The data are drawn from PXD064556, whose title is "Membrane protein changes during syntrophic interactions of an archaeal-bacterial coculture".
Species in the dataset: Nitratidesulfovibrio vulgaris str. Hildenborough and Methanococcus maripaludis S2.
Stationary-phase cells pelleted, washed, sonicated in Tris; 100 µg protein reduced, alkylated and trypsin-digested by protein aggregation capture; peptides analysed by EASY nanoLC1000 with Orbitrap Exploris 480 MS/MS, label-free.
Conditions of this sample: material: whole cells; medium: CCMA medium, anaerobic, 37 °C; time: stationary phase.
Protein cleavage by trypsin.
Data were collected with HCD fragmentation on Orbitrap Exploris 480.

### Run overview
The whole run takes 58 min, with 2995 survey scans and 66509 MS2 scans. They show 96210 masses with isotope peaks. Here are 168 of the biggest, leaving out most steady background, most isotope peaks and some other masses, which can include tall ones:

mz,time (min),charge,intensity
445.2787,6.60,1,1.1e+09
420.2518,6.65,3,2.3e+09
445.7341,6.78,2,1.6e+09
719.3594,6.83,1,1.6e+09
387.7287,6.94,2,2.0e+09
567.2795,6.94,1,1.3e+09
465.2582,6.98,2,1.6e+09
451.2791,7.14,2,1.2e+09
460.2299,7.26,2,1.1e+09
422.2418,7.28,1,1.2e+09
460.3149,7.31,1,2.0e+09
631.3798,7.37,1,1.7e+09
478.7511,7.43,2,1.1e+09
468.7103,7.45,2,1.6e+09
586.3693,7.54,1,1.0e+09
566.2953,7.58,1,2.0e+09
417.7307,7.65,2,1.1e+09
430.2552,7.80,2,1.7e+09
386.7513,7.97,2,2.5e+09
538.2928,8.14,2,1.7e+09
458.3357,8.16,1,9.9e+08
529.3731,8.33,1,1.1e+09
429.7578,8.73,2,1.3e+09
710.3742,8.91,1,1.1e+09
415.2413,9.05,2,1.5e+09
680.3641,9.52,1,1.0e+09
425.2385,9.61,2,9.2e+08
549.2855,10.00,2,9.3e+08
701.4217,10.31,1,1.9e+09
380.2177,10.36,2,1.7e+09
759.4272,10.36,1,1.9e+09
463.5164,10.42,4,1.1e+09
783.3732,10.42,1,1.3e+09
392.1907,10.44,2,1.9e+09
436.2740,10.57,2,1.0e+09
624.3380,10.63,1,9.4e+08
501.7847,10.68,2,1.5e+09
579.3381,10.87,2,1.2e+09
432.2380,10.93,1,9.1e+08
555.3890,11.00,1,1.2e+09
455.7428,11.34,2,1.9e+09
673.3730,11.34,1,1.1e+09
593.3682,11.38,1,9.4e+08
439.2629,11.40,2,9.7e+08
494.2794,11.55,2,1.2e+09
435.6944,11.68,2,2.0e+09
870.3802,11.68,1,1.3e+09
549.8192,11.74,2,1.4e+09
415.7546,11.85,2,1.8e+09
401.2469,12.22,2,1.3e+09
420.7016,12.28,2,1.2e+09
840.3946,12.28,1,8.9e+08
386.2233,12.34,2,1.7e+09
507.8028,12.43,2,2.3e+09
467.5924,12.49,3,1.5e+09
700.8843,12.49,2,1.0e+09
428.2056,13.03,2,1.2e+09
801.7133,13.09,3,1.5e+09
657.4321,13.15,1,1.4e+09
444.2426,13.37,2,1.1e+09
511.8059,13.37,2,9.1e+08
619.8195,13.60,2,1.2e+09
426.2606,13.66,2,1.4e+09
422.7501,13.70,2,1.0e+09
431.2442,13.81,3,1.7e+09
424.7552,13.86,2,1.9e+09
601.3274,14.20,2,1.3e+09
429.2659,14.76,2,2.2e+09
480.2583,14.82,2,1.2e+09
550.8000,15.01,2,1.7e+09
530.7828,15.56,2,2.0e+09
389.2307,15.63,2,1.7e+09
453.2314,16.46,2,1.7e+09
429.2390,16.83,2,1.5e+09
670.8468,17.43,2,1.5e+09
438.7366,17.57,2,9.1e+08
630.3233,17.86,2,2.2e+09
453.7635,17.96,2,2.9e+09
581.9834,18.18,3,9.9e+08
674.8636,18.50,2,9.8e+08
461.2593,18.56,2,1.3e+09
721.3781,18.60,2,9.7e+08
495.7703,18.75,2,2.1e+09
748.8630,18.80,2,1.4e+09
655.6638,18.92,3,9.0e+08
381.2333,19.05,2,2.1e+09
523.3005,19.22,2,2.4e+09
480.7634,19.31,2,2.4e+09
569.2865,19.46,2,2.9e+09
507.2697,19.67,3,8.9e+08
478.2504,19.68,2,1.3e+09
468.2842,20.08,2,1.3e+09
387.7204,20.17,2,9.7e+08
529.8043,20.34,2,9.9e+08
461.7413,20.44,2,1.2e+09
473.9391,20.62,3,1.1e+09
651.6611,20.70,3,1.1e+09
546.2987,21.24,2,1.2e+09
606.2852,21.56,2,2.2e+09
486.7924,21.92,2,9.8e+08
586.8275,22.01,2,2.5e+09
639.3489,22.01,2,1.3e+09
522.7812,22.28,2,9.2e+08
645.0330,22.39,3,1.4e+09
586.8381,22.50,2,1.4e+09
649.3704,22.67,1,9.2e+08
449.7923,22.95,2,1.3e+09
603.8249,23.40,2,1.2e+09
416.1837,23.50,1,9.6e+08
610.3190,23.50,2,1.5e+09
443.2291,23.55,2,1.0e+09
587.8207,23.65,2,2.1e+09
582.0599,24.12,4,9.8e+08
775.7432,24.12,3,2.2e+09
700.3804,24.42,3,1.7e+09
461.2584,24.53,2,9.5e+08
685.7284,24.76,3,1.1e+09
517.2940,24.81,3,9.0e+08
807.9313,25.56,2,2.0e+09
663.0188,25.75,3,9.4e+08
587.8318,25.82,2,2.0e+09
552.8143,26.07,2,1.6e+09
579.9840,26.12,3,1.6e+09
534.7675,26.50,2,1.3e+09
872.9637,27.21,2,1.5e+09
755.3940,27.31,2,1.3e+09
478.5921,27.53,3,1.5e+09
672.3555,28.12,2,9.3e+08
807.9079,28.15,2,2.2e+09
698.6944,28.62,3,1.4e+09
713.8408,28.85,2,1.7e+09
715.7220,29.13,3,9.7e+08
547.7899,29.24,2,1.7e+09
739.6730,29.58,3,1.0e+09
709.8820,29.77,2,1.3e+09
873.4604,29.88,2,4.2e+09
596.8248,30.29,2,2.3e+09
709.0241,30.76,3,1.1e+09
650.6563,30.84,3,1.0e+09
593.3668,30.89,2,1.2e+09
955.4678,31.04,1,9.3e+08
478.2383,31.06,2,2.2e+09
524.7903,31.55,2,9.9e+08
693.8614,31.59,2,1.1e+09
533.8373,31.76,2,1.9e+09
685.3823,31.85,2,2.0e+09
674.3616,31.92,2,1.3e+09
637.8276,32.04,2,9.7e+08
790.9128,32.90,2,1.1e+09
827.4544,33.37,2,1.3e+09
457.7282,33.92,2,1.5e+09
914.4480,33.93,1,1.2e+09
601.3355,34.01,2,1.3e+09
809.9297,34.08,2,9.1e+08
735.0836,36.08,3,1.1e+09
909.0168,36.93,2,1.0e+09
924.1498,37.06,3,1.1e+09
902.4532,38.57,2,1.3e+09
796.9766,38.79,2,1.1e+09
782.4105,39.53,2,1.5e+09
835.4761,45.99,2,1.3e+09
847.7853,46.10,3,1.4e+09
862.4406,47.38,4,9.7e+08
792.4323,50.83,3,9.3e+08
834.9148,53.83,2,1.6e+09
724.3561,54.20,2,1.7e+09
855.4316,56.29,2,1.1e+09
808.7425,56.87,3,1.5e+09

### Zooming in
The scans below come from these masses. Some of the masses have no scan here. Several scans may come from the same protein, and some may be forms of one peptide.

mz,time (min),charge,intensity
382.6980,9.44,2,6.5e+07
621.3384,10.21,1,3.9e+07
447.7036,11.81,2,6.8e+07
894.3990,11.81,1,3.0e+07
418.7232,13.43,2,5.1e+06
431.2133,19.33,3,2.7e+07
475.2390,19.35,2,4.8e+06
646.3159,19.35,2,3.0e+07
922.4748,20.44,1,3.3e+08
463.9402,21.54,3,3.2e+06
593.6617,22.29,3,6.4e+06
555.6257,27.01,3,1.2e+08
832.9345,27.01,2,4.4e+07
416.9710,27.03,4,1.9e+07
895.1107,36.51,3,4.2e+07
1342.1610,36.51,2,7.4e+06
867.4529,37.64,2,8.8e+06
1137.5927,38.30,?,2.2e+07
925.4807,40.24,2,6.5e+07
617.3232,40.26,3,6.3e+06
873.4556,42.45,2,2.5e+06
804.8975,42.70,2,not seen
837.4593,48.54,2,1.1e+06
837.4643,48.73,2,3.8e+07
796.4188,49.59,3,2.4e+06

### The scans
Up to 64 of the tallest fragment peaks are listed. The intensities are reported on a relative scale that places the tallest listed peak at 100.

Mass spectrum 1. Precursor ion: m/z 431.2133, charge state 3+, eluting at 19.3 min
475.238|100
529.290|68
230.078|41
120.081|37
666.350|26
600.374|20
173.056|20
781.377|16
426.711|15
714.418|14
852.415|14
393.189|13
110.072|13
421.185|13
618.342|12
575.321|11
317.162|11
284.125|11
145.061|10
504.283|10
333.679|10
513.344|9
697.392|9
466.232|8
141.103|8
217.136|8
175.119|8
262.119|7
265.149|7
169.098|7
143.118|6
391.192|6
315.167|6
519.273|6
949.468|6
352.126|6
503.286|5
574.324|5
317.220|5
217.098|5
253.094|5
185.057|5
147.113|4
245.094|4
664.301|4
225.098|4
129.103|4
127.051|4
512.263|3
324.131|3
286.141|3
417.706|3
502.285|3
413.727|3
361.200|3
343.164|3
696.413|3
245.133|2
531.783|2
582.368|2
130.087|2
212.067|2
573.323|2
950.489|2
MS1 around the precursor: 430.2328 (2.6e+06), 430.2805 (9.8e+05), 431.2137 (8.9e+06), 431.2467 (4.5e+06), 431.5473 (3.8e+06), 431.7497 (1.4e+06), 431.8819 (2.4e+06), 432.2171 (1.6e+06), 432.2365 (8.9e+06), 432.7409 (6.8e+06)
Assignments:
* 175.119 = y1+
* 361.200 = y2+
* 529.290 = y4+
* 265.149 = y4++
* 666.350 = y5+
* 333.679 = y5++
* 781.377 = y6+
* 391.192 = y6++
* 852.415 = y7+
* 426.711 = y7++
* 949.468 = y8+
* 475.238 = y8++
* 531.783 = y9++
* 173.056 = b2+
* 230.078 = b3+
* 343.164 = b4+
* 512.263 = y4-NH3+
* 417.706 = y7-H2O++
* 466.232 = y8-H2O++
* 212.067 = b3-H2O+
* 145.061 = a2+
* 315.167 = a4+
* 141.103 = internal-PA-CO
* 169.098 = internal-PA
* 225.098 = internal-DH-CO
* 253.094 = internal-DH
* 284.125 = internal-PAD
* 324.131 = internal-ADH
* 421.185 = internal-PADH
* 110.072 = imm(H)
Peptide matches:
#1 DGGLPADHPAWR (0.99)
Probable co-eluting peptide: FNSPVGIK, charge 2, m/z 431.25; its peaks: y1+ 147.113, b2+ 262.119, y3+ 317.220, y5+ 513.344, y6+ 600.374, y7+ 714.418

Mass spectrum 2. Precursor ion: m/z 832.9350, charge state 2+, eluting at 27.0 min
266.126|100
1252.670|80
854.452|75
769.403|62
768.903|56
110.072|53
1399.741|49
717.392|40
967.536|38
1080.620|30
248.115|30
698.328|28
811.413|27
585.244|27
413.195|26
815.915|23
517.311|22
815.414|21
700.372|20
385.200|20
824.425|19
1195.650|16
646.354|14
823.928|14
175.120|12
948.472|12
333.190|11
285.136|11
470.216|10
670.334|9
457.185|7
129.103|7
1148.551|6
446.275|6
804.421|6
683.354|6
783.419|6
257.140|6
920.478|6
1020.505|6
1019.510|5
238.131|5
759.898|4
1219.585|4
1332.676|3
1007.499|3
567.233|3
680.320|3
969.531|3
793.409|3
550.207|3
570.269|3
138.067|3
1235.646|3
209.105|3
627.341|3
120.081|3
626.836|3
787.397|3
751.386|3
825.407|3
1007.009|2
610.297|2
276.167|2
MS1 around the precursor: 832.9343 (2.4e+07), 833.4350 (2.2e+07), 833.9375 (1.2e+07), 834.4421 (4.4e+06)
Assignments:
* 175.120 = y1+
* 276.167 = y2+
* 333.190 = y3+
* 446.275 = y4+
* 517.311 = y5+
* 646.354 = y6+
* 717.392 = y7+
* 854.452 = y8+
* 967.536 = y9+
* 1080.620 = y10+
* 1195.650 = y11+
* 1252.670 = y12+
* 626.836 = y12++
* 1399.741 = y13+
* 700.372 = y13++
* 768.903 = y14++
* 804.421 = y15++
* 266.126 = b3+
* 413.195 = b4+
* 470.216 = b5+
* 585.244 = b6+
* 698.328 = b7+
* 811.413 = b8+
* 948.472 = b9+
* 1019.510 = b10+
* 1148.551 = b11+
* 1219.585 = b12+
* 610.297 = b12++
* 1332.676 = b13+
* 1235.646 = y12-NH3+
* 759.898 = y14-H2O++
* 248.115 = b3-H2O+
* 567.233 = b6-H2O+
* 680.320 = b7-H2O+
* 793.409 = b8-H2O+
* 238.131 = a3+
* 385.200 = a4+
* 670.334 = a7+
* 783.419 = a8+
* 920.478 = a9+
* 823.928 = precursor-H2O++
* 824.425 = precursor-NH3++
* 209.105 = internal-AH
* 257.140 = internal-HF-CO
* 285.136 = internal-HF
* 457.185 = internal-HFGD
* 110.072 = imm(H)
* 120.081 = imm(F)
* 627.341 = y12++ iso1
* 769.403 = y14++ iso1
* 1020.505 = b10+ iso1
Peptide matches:
#1 GAHFGDLLHAEALGTR (0.99)

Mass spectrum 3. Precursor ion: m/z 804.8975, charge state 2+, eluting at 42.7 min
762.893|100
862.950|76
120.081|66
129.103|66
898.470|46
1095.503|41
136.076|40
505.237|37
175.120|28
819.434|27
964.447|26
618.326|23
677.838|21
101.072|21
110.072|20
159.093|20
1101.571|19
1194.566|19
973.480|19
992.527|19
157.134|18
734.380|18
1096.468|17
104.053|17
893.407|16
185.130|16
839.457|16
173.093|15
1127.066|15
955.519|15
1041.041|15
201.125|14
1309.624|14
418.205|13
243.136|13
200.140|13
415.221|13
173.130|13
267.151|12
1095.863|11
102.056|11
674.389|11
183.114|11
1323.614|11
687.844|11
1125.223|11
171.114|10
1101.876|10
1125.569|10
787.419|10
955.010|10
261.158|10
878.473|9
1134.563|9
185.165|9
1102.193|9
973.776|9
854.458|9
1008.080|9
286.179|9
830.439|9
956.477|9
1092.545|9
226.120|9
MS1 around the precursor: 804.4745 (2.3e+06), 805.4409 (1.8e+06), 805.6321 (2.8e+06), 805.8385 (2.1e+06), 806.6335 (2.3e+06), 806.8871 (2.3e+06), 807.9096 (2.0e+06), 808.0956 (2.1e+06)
Assignments:
* 175.120 = y1+
* 893.407 = y7+
* 964.447 = y8+
* 1095.503 = y9+
* 1194.566 = y10+
* 1323.614 = y11+
* 173.093 = b2+
* 286.179 = b3+
* 415.221 = b4+
* 102.056 = imm(E)
* 104.053 = imm(M)
Peptide matches:
#1 TALEVMADMEETLR (0.90)

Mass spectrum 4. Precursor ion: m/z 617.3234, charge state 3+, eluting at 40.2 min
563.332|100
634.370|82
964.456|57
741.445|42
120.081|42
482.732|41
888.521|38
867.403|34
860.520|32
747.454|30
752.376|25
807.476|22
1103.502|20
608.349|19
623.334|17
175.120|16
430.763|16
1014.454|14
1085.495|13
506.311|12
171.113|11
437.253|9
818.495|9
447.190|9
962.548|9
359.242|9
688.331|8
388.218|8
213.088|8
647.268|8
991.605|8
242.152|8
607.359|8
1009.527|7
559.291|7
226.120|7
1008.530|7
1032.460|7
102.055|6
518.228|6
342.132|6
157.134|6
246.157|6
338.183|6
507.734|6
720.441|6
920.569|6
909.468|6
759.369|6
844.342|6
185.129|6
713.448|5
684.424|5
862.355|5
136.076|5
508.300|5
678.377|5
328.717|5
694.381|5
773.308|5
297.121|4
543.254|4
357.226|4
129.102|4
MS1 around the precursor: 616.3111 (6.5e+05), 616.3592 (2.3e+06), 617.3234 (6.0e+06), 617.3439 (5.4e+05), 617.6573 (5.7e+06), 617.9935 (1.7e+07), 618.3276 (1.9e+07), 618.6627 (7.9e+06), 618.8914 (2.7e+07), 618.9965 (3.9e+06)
Assignments:
* 175.120 = y1+
* 246.157 = y2+
* 359.242 = y3+
* 506.311 = y4+
* 563.332 = y5+
* 634.370 = y6+
* 747.454 = y7+
* 818.495 = y8+
* 962.548 = y10+
* 171.113 = b2+
* 242.152 = b3+
* 559.291 = b6+
* 688.331 = b7+
* 759.369 = b8+
* 1032.460 = b11+
* 1103.502 = b12+
* 1014.454 = b11-H2O+
* 1085.495 = b12-H2O+
* 157.134 = internal-AL-CO
* 185.129 = internal-AL
* 226.120 = internal-GAP
* 447.190 = internal-PGYE
* 518.228 = internal-PGYEA
* 647.268 = internal-PGYEAE
* 102.055 = imm(E)
* 120.081 = imm(F)
* 136.076 = imm(Y)
Peptide matches:
#1 LGAPGYEAEGSALAGFLAR (0.99)
Probable co-eluting peptide: FGRLPLGFPDEWVYR, charge 3, m/z 617.99; its peaks: y2+ 338.183, y3+ 437.253, y4+ 623.334, b6+ 684.424, b7+ 741.445, y5+ 752.376, y6+ 867.403, y7+ 964.456

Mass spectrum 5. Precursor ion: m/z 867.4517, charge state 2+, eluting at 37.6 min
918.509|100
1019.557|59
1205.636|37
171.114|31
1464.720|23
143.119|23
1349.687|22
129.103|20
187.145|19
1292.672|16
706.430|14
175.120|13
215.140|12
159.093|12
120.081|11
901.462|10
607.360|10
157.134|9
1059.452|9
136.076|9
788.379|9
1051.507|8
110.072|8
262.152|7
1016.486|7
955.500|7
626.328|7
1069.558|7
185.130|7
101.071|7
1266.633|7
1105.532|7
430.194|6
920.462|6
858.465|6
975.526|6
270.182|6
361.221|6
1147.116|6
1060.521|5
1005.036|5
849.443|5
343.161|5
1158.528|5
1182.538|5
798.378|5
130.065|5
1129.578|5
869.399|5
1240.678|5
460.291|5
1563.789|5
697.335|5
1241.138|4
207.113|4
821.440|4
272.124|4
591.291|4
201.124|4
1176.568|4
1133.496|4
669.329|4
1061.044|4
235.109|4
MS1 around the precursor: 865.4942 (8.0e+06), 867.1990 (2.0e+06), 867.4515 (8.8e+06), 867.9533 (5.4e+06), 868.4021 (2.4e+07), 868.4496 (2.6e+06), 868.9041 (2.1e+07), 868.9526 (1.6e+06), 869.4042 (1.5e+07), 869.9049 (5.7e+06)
Assignments:
* 175.120 = y1+
* 262.152 = y2+
* 361.221 = y3+
* 460.291 = y4+
* 607.360 = y5+
* 706.430 = y6+
* 918.509 = y8+
* 1019.557 = y9+
* 1205.636 = y10+
* 1292.672 = y11+
* 1349.687 = y12+
* 1464.720 = y13+
* 1563.789 = y14+
* 171.114 = b2+
* 270.182 = b3+
* 697.335 = b7-H2O+
* 798.378 = b8-H2O+
* 143.119 = a2+
* 272.124 = internal-VDG
* 120.081 = imm(F)
* 159.093 = imm(W)
Peptide matches:
#1 AVVDGSWTPDVFVVSR (0.99)

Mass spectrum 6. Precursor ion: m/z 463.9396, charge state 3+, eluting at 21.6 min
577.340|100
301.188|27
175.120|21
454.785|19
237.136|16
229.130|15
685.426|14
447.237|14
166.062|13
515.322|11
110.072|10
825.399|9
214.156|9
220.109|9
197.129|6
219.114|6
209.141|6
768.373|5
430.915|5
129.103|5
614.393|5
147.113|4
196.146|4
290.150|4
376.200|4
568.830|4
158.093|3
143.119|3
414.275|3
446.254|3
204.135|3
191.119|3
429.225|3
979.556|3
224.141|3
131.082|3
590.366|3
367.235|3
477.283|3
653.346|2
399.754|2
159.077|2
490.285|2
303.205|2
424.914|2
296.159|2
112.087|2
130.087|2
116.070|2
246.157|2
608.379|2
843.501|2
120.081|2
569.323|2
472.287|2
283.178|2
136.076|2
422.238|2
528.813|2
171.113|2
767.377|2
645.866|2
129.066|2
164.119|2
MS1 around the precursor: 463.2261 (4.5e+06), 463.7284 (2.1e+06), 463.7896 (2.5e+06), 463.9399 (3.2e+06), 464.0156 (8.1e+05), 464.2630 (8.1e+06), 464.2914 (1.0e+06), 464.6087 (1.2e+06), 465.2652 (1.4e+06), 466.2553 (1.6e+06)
Assignments:
* 175.120 = y1+
* 301.188 = y5++
* 843.501 = y7+
* 528.813 = y9++
* 577.340 = y10++
* 645.866 = y11++
* 430.915 = y11+++
* 237.136 = b2+
* 158.093 = y1-NH3+
* 568.830 = y10-NH3++
* 209.141 = a2+
* 110.072 = imm(H)
* 112.087 = imm(R-NH3)
Peptide matches:
#1 VHPGRIEALLER (0.99)
Probable co-eluting peptide: QIAVTLPGK, charge 2, m/z 463.79; its peaks: y1+ 147.113, y2+ 204.135, y4+ 414.275, y5+ 515.322, y6+ 614.393, y7+ 685.426

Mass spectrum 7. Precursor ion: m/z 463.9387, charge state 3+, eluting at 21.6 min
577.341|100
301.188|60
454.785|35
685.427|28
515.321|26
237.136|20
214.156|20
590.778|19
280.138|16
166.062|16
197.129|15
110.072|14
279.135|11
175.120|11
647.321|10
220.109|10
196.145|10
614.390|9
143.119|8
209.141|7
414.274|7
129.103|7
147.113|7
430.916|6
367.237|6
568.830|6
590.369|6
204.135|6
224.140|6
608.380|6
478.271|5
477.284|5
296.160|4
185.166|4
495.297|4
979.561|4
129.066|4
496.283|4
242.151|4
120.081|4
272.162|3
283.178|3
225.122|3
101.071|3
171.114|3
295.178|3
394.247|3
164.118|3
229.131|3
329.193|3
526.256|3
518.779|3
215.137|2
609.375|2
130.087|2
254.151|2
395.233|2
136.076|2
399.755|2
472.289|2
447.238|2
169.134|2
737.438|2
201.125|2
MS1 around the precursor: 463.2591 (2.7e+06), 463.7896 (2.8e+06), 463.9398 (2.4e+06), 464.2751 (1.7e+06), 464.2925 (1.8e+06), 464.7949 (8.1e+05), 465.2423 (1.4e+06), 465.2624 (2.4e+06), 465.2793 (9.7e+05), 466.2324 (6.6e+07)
The same precursor as scan 6 and at about the same time. The peaks in common include that scan's b2+, y1+, y5++, y10++ and y11+++.
Assignments:
* 175.120 = y1+
* 301.188 = y5++
* 577.341 = y10++
* 430.916 = y11+++
* 237.136 = b2+
* 568.830 = y10-NH3++
* 478.271 = b9-H2O++
* 209.141 = a2+
* 110.072 = imm(H)
Peptide matches:
#1 VHPGRIEALLER (0.75)
#2 anything else (0.25)
Probable co-eluting peptide: QIAVTLPGK, charge 2, m/z 463.79; its peaks: y1+ 147.113, y2+ 204.135, b2+ 242.151, y4+ 414.274, y5+ 515.321, y6+ 614.390, y7+ 685.427

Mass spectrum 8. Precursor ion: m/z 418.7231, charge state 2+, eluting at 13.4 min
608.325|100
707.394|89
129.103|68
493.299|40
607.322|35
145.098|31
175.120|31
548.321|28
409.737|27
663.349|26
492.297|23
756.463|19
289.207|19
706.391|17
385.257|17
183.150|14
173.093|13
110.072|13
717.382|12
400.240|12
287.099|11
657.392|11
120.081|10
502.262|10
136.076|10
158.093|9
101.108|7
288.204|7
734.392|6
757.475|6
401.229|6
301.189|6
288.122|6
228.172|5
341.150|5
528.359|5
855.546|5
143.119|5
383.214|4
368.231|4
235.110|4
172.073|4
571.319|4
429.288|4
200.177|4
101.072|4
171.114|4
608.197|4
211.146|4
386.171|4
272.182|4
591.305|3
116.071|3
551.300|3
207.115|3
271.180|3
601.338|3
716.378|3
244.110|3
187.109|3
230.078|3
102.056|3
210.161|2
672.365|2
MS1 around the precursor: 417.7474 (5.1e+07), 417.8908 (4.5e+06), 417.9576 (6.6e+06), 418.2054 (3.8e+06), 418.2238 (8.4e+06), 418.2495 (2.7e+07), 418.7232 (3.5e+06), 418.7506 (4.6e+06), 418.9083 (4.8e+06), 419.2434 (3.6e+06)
Assignments: none
Peptide matches: no reliable match

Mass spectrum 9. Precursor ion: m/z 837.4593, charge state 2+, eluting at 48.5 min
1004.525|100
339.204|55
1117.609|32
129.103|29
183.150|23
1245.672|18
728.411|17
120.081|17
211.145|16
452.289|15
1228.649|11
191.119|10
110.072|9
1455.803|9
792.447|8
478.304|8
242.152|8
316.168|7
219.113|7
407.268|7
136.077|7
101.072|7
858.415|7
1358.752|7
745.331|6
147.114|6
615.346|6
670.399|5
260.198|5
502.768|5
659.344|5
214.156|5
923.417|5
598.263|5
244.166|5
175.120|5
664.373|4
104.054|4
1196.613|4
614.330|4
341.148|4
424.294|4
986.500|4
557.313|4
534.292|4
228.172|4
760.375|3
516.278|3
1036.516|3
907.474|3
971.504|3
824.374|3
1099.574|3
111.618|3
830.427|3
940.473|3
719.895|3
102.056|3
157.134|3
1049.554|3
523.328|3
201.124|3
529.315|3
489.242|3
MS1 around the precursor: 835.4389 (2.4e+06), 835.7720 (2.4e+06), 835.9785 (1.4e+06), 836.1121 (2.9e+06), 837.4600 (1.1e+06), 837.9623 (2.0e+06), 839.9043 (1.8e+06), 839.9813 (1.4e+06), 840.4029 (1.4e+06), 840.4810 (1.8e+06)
Assignments:
* 147.114 = y1+
* 260.198 = y2+
* 407.268 = y3+
* 478.304 = y4+
* 792.447 = y6+
* 907.474 = y7+
* 1004.525 = y8+
* 502.768 = y8++
* 1117.609 = y9+
* 1245.672 = y10+
* 1358.752 = y11+
* 1455.803 = y12+
* 728.411 = y12++
* 219.113 = b2+
* 316.168 = b3+
* 557.313 = b5+
* 670.399 = b6+
* 1196.613 = b10+
* 129.103 = y1-H2O+
* 986.500 = y8-H2O+
* 1228.649 = y10-NH3+
* 614.330 = y10-H2O++
* 719.895 = y12-NH3++
* 191.119 = a2+
* 529.315 = a5+
* 183.150 = internal-PL-CO
* 211.145 = internal-PL
* 214.156 = internal-LQ-CO
* 242.152 = internal-LQ
* 339.204 = internal-PLQ
* 341.148 = internal-PDQ
* 452.289 = internal-PLQL
* 598.263 = internal-PDQWA
* 664.373 = internal-PLQLPD
* 745.331 = internal-PDQWAF
* 101.072 = imm(Q)
* 120.081 = imm(F)
Peptide matches:
#1 AFPLQLPDQWAFLK (0.99)

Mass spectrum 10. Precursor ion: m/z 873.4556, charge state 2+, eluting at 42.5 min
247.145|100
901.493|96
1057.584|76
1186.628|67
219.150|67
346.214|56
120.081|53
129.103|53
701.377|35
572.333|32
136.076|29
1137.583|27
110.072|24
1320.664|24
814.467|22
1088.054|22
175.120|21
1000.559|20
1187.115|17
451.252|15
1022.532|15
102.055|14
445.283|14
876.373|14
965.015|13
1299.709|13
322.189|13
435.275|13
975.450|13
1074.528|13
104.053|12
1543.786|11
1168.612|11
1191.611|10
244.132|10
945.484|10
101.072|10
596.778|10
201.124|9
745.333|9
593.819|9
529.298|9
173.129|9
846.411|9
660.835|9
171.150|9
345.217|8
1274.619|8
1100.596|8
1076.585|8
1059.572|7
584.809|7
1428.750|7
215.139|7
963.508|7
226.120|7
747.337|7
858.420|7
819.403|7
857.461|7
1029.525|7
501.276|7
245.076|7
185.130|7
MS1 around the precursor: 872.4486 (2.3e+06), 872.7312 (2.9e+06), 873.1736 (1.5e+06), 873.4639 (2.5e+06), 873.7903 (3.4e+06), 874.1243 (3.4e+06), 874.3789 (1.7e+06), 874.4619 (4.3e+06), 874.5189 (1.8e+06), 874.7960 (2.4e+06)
Assignments: none
Peptide matches: no confident match
Several fragments fit a peptide of similar m/z: VFVVMDKSGIDEIEGVSIEHLFR, charge 3, m/z 873.79; its peaks: y1+ 175.120, b2+ 247.145, y2+ 322.189, b3+ 346.214, b4+ 445.283, y4+ 572.333, y5+ 701.377, y7+ 901.493, y8+ 1000.559, y9+ 1057.584, b10+ 1076.585, y10+ 1186.628, b11+ 1191.611, y11+ 1299.709, y12+ 1428.750

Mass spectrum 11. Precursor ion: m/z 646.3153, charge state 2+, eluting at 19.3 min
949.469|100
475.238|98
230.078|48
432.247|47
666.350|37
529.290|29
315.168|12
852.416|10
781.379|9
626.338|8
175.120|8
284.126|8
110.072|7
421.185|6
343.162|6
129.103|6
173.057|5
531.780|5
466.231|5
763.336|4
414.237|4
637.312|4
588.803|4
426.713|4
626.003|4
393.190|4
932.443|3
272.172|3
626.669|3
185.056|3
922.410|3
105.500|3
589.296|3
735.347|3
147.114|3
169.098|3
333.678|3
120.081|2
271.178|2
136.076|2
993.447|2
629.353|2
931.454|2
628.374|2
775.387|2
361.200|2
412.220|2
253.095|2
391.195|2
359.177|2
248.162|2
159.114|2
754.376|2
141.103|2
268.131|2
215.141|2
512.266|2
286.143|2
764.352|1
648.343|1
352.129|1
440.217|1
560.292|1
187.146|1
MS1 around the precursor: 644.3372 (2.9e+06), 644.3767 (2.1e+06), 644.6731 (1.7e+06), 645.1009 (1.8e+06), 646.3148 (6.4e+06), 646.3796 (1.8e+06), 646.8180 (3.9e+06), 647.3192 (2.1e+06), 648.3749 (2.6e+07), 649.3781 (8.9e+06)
Same neutral mass as scan 1, at another charge and at about the same time. Shared peaks include that scan's y5+, y6+, y6++, y7+, y7++, y8+, y8++ and y9++.
Assignments:
* 175.120 = y1+
* 361.200 = y2+
* 529.290 = y4+
* 666.350 = y5+
* 781.379 = y6+
* 391.195 = y6++
* 852.416 = y7+
* 426.713 = y7++
* 949.469 = y8+
* 475.238 = y8++
* 531.780 = y9++
* 560.292 = y10++
* 588.803 = y11++
* 173.057 = b2+
* 230.078 = b3+
* 343.162 = b4+
* 440.217 = b5+
* 763.336 = b8+
* 512.266 = y4-NH3+
* 764.352 = y6-NH3+
* 931.454 = y8-H2O+
* 932.443 = y8-NH3+
* 466.231 = y8-H2O++
* 315.168 = a4+
* 412.220 = a5+
* 735.347 = a8+
* 637.312 = precursor-H2O++
* 141.103 = internal-PA-CO
* 169.098 = internal-PA
* 253.095 = internal-DH
* 284.126 = internal-PAD
* 421.185 = internal-PADH
* 110.072 = imm(H)
Peptide matches:
#1 DGGLPADHPAWR (0.99)

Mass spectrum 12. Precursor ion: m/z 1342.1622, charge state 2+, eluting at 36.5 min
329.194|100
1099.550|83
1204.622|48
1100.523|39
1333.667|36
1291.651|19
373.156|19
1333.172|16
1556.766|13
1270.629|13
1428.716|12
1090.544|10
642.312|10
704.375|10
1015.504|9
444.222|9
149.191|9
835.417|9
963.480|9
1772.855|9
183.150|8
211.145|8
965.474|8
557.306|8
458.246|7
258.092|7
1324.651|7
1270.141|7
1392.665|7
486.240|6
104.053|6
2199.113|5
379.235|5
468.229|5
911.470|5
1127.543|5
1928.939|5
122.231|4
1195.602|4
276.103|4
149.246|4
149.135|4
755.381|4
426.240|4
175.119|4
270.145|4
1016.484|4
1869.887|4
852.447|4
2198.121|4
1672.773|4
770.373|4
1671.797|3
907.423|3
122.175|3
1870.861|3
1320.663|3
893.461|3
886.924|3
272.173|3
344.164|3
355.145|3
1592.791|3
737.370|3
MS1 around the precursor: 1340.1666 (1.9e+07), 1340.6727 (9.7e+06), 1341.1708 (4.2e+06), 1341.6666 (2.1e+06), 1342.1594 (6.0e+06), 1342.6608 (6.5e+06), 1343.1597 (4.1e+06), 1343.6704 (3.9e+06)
Assignments:
* 175.119 = y1+
* 272.173 = y2+
* 329.194 = y3+
* 444.222 = y4+
* 557.306 = y5+
* 704.375 = y6+
* 835.417 = y7+
* 963.480 = y8+
* 1204.622 = y10+
* 1291.651 = y11+
* 1428.716 = y12+
* 1556.766 = y13+
* 1671.797 = y14+
* 1772.855 = y15+
* 886.924 = y15++
* 1928.939 = y17+
* 1015.504 = y18++
* 1099.550 = y20++
* 1270.141 = y23++
* 276.103 = b3+
* 373.156 = b4+
* 486.240 = b5+
* 755.381 = b8+
* 911.470 = b10+
* 1127.543 = b12+
* 1392.665 = b14+
* 1592.791 = b16+
* 770.373 = y13-NH3++
* 1090.544 = y20-H2O++
* 1195.602 = y22-H2O++
* 258.092 = b3-H2O+
* 355.145 = b4-H2O+
* 468.229 = b5-H2O+
* 737.370 = b8-H2O+
* 893.461 = b10-H2O+
* 458.246 = a5+
* 183.150 = internal-PL-CO
* 211.145 = internal-PL
* 270.145 = internal-PAT
* 379.235 = internal-PLPA
* 426.240 = internal-PATGV
* 104.053 = imm(M)
Peptide matches:
#1 GSMPLPATGVTDQHSLQQMFLDGPR (0.99)

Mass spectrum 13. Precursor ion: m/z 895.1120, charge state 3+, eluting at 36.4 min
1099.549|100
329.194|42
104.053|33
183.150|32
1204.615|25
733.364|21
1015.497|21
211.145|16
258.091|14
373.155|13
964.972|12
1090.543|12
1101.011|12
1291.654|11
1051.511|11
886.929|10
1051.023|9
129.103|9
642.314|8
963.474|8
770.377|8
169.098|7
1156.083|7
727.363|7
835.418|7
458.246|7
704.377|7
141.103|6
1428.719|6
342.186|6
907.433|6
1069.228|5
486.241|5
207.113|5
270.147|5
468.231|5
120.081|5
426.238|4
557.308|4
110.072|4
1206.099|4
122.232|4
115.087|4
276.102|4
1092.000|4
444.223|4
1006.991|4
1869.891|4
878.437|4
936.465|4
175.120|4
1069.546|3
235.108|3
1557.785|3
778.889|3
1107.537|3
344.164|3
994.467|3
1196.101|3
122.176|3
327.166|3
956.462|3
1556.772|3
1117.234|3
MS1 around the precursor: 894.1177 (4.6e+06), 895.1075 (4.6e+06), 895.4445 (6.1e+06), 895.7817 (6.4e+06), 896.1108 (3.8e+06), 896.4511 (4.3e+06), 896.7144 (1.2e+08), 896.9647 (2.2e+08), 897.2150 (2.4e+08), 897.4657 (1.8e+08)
Same neutral mass as scan 12, at another charge and at about the same time. Shared peaks include scan 12's y8+, y10+, y11+, y12+, y13+, y15++, y18++ and y20++.
Assignments:
* 175.120 = y1+
* 329.194 = y3+
* 444.223 = y4+
* 557.308 = y5+
* 704.377 = y6+
* 835.418 = y7+
* 963.474 = y8+
* 1204.615 = y10+
* 1291.654 = y11+
* 1428.719 = y12+
* 1556.772 = y13+
* 778.889 = y13++
* 886.929 = y15++
* 936.465 = y16++
* 964.972 = y17++
* 1015.497 = y18++
* 1051.023 = y19++
* 1099.549 = y20++
* 1156.083 = y21++
* 276.102 = b3+
* 373.155 = b4+
* 486.241 = b5+
* 770.377 = y13-NH3++
* 956.462 = y17-NH3++
* 1006.991 = y18-NH3++
* 1090.543 = y20-H2O++
* 1196.101 = y22-NH3++
* 258.091 = b3-H2O+
* 468.231 = b5-H2O+
* 458.246 = a5+
* 141.103 = internal-PA-CO
* 169.098 = internal-PA
* 183.150 = internal-PL-CO
* 211.145 = internal-PL
* 270.147 = internal-PAT
* 327.166 = internal-PATG
* 342.186 = internal-MPL
* 426.238 = internal-PATGV
* 104.053 = imm(M)
* 110.072 = imm(H)
* 120.081 = imm(F)
* 1557.785 = y13+ iso1
Peptide matches:
#1 GSMPLPATGVTDQHSLQQMFLDGPR (0.99)

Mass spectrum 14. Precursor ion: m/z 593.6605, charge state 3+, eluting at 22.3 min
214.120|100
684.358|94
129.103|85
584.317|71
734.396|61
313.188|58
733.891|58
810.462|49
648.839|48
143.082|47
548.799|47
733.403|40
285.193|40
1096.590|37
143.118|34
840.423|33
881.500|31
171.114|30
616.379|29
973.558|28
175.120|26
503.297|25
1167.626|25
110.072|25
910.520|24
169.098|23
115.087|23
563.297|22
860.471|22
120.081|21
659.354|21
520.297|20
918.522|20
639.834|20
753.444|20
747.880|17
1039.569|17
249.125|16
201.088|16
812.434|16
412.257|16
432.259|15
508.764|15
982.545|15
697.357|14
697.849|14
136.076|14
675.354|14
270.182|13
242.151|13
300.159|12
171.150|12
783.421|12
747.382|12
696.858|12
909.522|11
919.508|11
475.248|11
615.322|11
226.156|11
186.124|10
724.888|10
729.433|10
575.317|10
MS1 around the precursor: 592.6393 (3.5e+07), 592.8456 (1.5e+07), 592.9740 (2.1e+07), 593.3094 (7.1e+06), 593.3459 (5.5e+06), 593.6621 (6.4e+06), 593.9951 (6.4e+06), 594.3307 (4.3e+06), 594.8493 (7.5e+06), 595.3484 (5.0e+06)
Assignments:
* 175.120 = y1+
* 432.259 = y4+
* 503.297 = y5+
* 616.379 = y6+
* 753.444 = y7+
* 810.462 = y8+
* 881.500 = y9+
* 982.545 = y10+
* 1039.569 = y11+
* 1096.590 = y12+
* 548.799 = y12++
* 1167.626 = y13+
* 584.317 = y13++
* 648.839 = y14++
* 684.358 = y15++
* 733.891 = y16++
* 783.421 = y17++
* 143.082 = b2+
* 214.120 = b3+
* 313.188 = b4+
* 412.257 = b5+
* 575.317 = y13-H2O++
* 639.834 = y14-H2O++
* 675.354 = y15-H2O++
* 724.888 = y16-H2O++
* 115.087 = a2+
* 186.124 = a3+
* 285.193 = a4+
* 143.118 = internal-AV-CO
* 171.114 = internal-AV
* 201.088 = internal-AE
* 242.151 = internal-AAV
* 270.182 = internal-AVV
* 300.159 = internal-VAE
* 110.072 = imm(H)
* 734.396 = y16++ iso1
Peptide matches:
#1 AAAVVAEAGGTAGHLASVAR (0.99)

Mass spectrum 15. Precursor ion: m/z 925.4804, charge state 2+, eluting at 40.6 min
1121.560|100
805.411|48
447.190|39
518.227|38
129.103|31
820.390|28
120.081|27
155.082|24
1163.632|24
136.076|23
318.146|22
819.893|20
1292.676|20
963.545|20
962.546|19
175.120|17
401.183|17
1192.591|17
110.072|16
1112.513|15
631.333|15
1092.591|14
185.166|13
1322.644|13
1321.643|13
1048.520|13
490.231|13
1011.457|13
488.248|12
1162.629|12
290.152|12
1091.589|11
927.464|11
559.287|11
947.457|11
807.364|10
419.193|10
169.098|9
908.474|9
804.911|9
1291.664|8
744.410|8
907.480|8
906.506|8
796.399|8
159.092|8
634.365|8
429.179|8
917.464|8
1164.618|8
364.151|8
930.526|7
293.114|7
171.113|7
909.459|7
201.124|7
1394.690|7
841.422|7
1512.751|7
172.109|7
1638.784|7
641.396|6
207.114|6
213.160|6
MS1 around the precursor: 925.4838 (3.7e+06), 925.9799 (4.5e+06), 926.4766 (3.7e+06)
Same neutral mass as scan 4, in a different charge state and at about the same time. Shared peaks include that scan's b2+, b6+, y1+, y6+ and y10+.
Assignments:
* 175.120 = y1+
* 634.365 = y6+
* 962.546 = y10+
* 1091.589 = y11+
* 1162.629 = y12+
* 1291.664 = y13+
* 804.911 = y16++
* 171.113 = b2+
* 559.287 = b6+
* 796.399 = y16-NH3++
* 120.081 = imm(F)
* 136.076 = imm(Y)
* 963.545 = y10+ iso1
* 1092.591 = y11+ iso1
Peptide matches:
#1 LGAPGYEAEGSALAGFLAR (0.90)

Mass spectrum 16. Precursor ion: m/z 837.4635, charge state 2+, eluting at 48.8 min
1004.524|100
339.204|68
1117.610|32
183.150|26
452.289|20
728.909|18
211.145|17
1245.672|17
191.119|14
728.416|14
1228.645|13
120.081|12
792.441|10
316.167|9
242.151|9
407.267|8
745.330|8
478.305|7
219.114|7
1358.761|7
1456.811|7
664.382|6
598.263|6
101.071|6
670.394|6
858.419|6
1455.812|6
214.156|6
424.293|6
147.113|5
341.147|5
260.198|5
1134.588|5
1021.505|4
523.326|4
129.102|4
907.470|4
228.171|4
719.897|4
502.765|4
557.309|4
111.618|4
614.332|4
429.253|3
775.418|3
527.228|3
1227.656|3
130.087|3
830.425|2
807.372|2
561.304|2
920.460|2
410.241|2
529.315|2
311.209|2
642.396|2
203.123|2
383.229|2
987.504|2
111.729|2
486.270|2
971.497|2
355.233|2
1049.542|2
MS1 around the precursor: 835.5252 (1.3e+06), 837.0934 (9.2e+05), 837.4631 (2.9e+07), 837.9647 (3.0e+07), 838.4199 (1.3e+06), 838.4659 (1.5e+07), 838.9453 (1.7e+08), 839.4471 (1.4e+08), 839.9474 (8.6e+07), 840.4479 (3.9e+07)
The same precursor as scan 9 and at about the same time. The peaks in common include scan 9's y6+, y7+, y8+, y8++, y9+, y10+, y11+ and y12+.
Assignments:
* 147.113 = y1+
* 260.198 = y2+
* 407.267 = y3+
* 478.305 = y4+
* 664.382 = y5+
* 792.441 = y6+
* 907.470 = y7+
* 1004.524 = y8+
* 502.765 = y8++
* 1117.610 = y9+
* 1245.672 = y10+
* 1358.761 = y11+
* 1455.812 = y12+
* 219.114 = b2+
* 316.167 = b3+
* 429.253 = b4+
* 557.309 = b5+
* 670.394 = b6+
* 129.102 = y1-H2O+
* 130.087 = y1-NH3+
* 775.418 = y6-NH3+
* 987.504 = y8-NH3+
* 1227.656 = y10-H2O+
* 1228.645 = y10-NH3+
* 614.332 = y10-H2O++
* 719.897 = y12-NH3++
* 191.119 = a2+
* 529.315 = a5+
* 642.396 = a6+
* 183.150 = internal-PL-CO
* 211.145 = internal-PL
* 214.156 = internal-LQ-CO
* 242.151 = internal-LQ
* 339.204 = internal-PLQ
* 341.147 = internal-PDQ
* 355.233 = internal-LQL
* 452.289 = internal-PLQL
* 486.270 = internal-FPLQ
* 527.228 = internal-PDQW
* 598.263 = internal-PDQWA
* 745.330 = internal-PDQWAF
* 101.071 = imm(Q)
* 120.081 = imm(F)
* 1456.811 = y12+ iso1
Peptide matches:
#1 AFPLQLPDQWAFLK (0.99)

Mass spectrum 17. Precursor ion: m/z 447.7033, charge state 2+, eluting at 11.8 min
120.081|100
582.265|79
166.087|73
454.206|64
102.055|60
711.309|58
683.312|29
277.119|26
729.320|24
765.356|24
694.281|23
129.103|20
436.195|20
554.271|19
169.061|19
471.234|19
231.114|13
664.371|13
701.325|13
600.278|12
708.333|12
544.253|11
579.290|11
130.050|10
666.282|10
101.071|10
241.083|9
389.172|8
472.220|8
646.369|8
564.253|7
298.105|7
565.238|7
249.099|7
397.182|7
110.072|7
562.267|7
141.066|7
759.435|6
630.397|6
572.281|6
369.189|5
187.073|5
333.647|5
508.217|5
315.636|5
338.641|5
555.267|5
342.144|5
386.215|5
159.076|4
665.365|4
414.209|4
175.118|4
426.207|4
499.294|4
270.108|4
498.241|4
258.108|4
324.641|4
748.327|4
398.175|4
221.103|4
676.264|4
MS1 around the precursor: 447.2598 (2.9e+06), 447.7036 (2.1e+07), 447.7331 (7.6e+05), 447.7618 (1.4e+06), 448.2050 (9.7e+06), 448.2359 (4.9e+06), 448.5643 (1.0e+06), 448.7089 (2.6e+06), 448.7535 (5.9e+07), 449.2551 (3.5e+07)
Assignments:
* 166.087 = y1+
* 579.290 = y4+
* 708.333 = y5+
* 765.356 = y6+
* 187.073 = b2+
* 472.220 = b4+
* 600.278 = b5+
* 729.320 = b6+
* 277.119 = y2-H2O+
* 562.267 = y4-NH3+
* 748.327 = y6-NH3+
* 169.061 = b2-H2O+
* 298.105 = b3-H2O+
* 454.206 = b4-H2O+
* 582.265 = b5-H2O+
* 711.309 = b6-H2O+
* 102.055 = a1+
* 159.076 = a2+
* 572.281 = a5+
* 701.325 = a6+
* 258.108 = internal-QE
* 414.209 = internal-ERQ
* 471.234 = internal-GERQ
* 101.071 = imm(Q)
* 120.081 = imm(F)
Peptide matches:
#1 EGERQEF (0.99)

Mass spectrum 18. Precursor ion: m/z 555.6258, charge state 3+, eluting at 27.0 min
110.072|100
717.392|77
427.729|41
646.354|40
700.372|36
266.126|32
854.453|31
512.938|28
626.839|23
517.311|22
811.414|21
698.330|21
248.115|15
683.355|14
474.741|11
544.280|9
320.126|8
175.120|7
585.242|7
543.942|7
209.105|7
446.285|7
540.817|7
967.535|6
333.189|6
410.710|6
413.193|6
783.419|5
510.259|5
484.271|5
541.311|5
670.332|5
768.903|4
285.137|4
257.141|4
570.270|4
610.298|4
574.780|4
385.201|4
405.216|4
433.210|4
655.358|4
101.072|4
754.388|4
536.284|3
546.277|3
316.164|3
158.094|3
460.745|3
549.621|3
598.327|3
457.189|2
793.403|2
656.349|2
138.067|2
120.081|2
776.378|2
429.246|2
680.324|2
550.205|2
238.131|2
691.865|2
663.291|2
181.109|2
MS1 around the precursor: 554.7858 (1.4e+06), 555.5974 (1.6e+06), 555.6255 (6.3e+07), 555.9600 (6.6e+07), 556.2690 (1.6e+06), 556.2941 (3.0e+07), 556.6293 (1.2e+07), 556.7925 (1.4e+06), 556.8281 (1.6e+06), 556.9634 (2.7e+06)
The same neutral mass as scan 2, at another charge and at about the same time. The peaks in common include scan 2's y5+, y6+, y7+, y8+, y9+, y12++, y13++ and y14++.
Assignments:
* 175.120 = y1+
* 333.189 = y3+
* 517.311 = y5+
* 646.354 = y6+
* 717.392 = y7+
* 854.453 = y8+
* 427.729 = y8++
* 967.535 = y9+
* 484.271 = y9++
* 540.817 = y10++
* 598.327 = y11++
* 626.839 = y12++
* 700.372 = y13++
* 768.903 = y14++
* 512.938 = y14+++
* 266.126 = b3+
* 413.193 = b4+
* 585.242 = b6+
* 698.330 = b7+
* 811.414 = b8+
* 474.741 = b9++
* 510.259 = b10++
* 574.780 = b11++
* 610.298 = b12++
* 158.094 = y1-NH3+
* 316.164 = y3-NH3+
* 429.246 = y4-NH3+
* 691.865 = y13-NH3++
* 248.115 = b3-H2O+
* 680.324 = b7-H2O+
* 793.403 = b8-H2O+
* 101.072 = a2+
* 238.131 = a3+
* 385.201 = a4+
* 670.332 = a7+
* 783.419 = a8+
* 549.621 = precursor-H2O+++
* 181.109 = internal-AH-CO
* 209.105 = internal-AH
* 257.141 = internal-HF-CO
* 285.137 = internal-HF
* 320.126 = internal-FGD
* 433.210 = internal-FGDL
* 110.072 = imm(H)
* 120.081 = imm(F)
Peptide matches:
#1 GAHFGDLLHAEALGTR (0.99)

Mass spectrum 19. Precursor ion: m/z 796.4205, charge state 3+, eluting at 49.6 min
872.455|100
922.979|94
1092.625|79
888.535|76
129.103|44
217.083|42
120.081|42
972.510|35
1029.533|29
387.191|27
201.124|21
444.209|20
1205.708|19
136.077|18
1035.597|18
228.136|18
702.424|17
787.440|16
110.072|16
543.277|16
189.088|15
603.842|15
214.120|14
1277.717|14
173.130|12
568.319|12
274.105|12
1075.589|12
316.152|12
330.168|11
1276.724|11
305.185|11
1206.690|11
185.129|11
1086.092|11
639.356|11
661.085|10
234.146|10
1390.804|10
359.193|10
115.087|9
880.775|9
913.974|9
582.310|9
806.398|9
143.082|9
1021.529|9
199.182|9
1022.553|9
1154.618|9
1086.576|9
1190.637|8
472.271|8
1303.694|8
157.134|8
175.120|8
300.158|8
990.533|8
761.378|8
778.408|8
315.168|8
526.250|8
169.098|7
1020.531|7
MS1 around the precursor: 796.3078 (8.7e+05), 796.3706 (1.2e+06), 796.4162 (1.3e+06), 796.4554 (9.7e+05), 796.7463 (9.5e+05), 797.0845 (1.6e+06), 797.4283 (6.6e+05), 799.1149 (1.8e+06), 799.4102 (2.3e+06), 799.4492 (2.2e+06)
Assignments:
* 234.146 = y2+
* 305.185 = y3+
* 1075.589 = y9+
* 1190.637 = y10+
* 1303.694 = y11+
* 872.455 = y15++
* 922.979 = y16++
* 972.510 = y17++
* 1029.533 = y18++
* 1086.092 = y19++
* 217.083 = b2+
* 330.168 = b3+
* 444.209 = b4+
* 543.277 = b5+
* 129.103 = y1-H2O+
* 913.974 = y16-H2O++
* 1020.531 = y18-H2O++
* 526.250 = b5-NH3+
* 189.088 = a2+
* 315.168 = internal-NVT
Peptide matches:
#1 SELNVTPEDVLDTWREVVASK (0.90)

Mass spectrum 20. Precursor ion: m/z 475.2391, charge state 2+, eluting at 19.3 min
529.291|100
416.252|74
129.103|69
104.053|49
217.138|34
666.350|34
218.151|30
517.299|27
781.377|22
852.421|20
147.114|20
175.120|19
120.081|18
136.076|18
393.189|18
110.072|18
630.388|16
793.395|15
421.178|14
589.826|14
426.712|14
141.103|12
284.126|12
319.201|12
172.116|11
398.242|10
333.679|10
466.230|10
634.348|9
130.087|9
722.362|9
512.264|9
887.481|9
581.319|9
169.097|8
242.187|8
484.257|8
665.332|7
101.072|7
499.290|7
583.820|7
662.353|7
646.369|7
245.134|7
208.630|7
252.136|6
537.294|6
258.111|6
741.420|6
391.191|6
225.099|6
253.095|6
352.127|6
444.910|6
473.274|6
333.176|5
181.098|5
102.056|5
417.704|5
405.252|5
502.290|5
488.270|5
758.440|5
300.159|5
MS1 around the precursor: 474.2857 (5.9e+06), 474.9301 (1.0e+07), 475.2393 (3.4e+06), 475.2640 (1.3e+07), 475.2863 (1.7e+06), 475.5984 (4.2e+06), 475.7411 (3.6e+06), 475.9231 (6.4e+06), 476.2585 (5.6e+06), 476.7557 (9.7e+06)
Compared with scan 11, the neutral mass is about 342.15 Da lighter. The two peak together, so the shorter may have broken off the longer in the ion source. The peaks in common include that scan's y1+, y4+, y5+, y6+, y6++, y7+ and y7++.
Assignments:
* 175.120 = y1+
* 529.291 = y4+
* 666.350 = y5+
* 333.679 = y5++
* 781.377 = y6+
* 391.191 = y6++
* 852.421 = y7+
* 426.712 = y7++
* 169.097 = b2+
* 284.126 = b3+
* 512.264 = y4-NH3+
* 417.704 = y7-H2O++
* 141.103 = a2+
* 466.230 = precursor-H2O++
* 110.072 = imm(H)
Peptide matches:
#1 PADHPAWR (0.98)

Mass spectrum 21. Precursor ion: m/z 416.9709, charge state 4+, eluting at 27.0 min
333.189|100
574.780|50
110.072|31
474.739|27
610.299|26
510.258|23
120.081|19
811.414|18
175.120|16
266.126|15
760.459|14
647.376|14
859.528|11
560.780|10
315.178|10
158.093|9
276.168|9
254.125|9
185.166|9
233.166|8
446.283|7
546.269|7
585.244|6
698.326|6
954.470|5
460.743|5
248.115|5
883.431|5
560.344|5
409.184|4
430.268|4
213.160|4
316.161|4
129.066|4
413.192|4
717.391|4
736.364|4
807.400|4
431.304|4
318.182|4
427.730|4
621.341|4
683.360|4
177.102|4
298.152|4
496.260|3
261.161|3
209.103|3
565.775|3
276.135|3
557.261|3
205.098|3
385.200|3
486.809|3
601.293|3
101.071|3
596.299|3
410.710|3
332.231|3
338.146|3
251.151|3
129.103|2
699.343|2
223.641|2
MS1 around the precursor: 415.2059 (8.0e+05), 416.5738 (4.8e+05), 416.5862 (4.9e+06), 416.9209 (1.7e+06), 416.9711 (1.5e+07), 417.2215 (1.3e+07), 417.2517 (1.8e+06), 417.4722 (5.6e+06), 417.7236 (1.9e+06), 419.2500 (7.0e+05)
The same neutral mass as scan 2, in a different charge state and at about the same time. Recurring here: scan 2's b6+, b7+, b8+, b12++, y1+, y2+, y3+ and y7+.
Assignments:
* 175.120 = y1+
* 276.168 = y2+
* 333.189 = y3+
* 223.641 = y4++
* 717.391 = y7+
* 427.730 = y8++
* 129.066 = b2+
* 266.126 = b3+
* 413.192 = b4+
* 585.244 = b6+
* 698.326 = b7+
* 811.414 = b8+
* 474.739 = b9++
* 510.258 = b10++
* 574.780 = b11++
* 610.299 = b12++
* 158.093 = y1-NH3+
* 315.178 = y3-H2O+
* 316.161 = y3-NH3+
* 248.115 = b3-H2O+
* 565.775 = b11-H2O++
* 601.293 = b12-H2O++
* 101.071 = a2+
* 385.200 = a4+
* 177.102 = internal-FG-CO
* 205.098 = internal-FG
* 209.103 = internal-AH
* 251.151 = internal-LH
* 338.146 = internal-HAE
* 409.184 = internal-HAEA
* 110.072 = imm(H)
* 120.081 = imm(F)
Peptide matches:
#1 GAHFGDLLHAEALGTR (0.99)
Probable co-eluting peptide: AGFIVLSEVGKK, charge 3, m/z 416.59; its peaks: b3+ 276.135, y3+ 332.231, y5+ 560.344, y6+ 647.376, y7+ 760.459, y8+ 859.528

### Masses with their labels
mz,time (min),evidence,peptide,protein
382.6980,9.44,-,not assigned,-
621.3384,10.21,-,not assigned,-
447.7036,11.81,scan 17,EGERQEF,pgi
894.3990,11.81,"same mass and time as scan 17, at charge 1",EGERQEF,pgi
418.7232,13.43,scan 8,not assigned,-
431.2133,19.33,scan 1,DGGLPADHPAWR,pgi
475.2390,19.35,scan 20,PADHPAWR,pgi
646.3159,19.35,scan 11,DGGLPADHPAWR,pgi
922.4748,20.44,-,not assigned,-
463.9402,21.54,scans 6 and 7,VHPGRIEALLER,Phosphoenolpyruvate synthase (Q726D9)
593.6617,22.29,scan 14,AAAVVAEAGGTAGHLASVAR,Phosphoenolpyruvate synthase (Q726D9)
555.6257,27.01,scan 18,GAHFGDLLHAEALGTR,pgi
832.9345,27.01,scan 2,GAHFGDLLHAEALGTR,pgi
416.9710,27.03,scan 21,GAHFGDLLHAEALGTR,pgi
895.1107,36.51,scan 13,GSMPLPATGVTDQHSLQQMFLDGPR,pgi
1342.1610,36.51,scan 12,GSMPLPATGVTDQHSLQQMFLDGPR,pgi
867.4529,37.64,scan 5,AVVDGSWTPDVFVVSR,Phosphoenolpyruvate synthase (Q726D9)
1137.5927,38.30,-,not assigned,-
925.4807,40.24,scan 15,LGAPGYEAEGSALAGFLAR,pgi
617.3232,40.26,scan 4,LGAPGYEAEGSALAGFLAR,pgi
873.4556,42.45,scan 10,not assigned,-
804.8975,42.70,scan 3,TALEVMADMEETLR,Phosphoenolpyruvate synthase (Q726D9)
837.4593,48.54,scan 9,AFPLQLPDQWAFLK,pgi
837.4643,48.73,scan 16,AFPLQLPDQWAFLK,pgi
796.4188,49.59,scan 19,SELNVTPEDVLDTWREVVASK,Phosphoenolpyruvate synthase (Q726D9)

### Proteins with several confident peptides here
- Scans 1, 2, 4, 9, 11, 12, 13, 15, 16, 17, 18, 20 and 21: 7 peptides of Glucose-6-phosphate isomerase (pgi, Q725H4, Nitratidesulfovibrio vulgaris). These scans cover residues 233-244, 290-314, 331-360 and 422-447 of its 447 residues.
- Scans 3, 5, 6, 14 and 19: 5 peptides of Phosphoenolpyruvate synthase (DVU_3214, Q726D9, Nitratidesulfovibrio vulgaris). These scans cover residues 47-60, 260-280, 341-356, 520-539 and 571-582 of its 884 residues. Scan 7 may belong here too.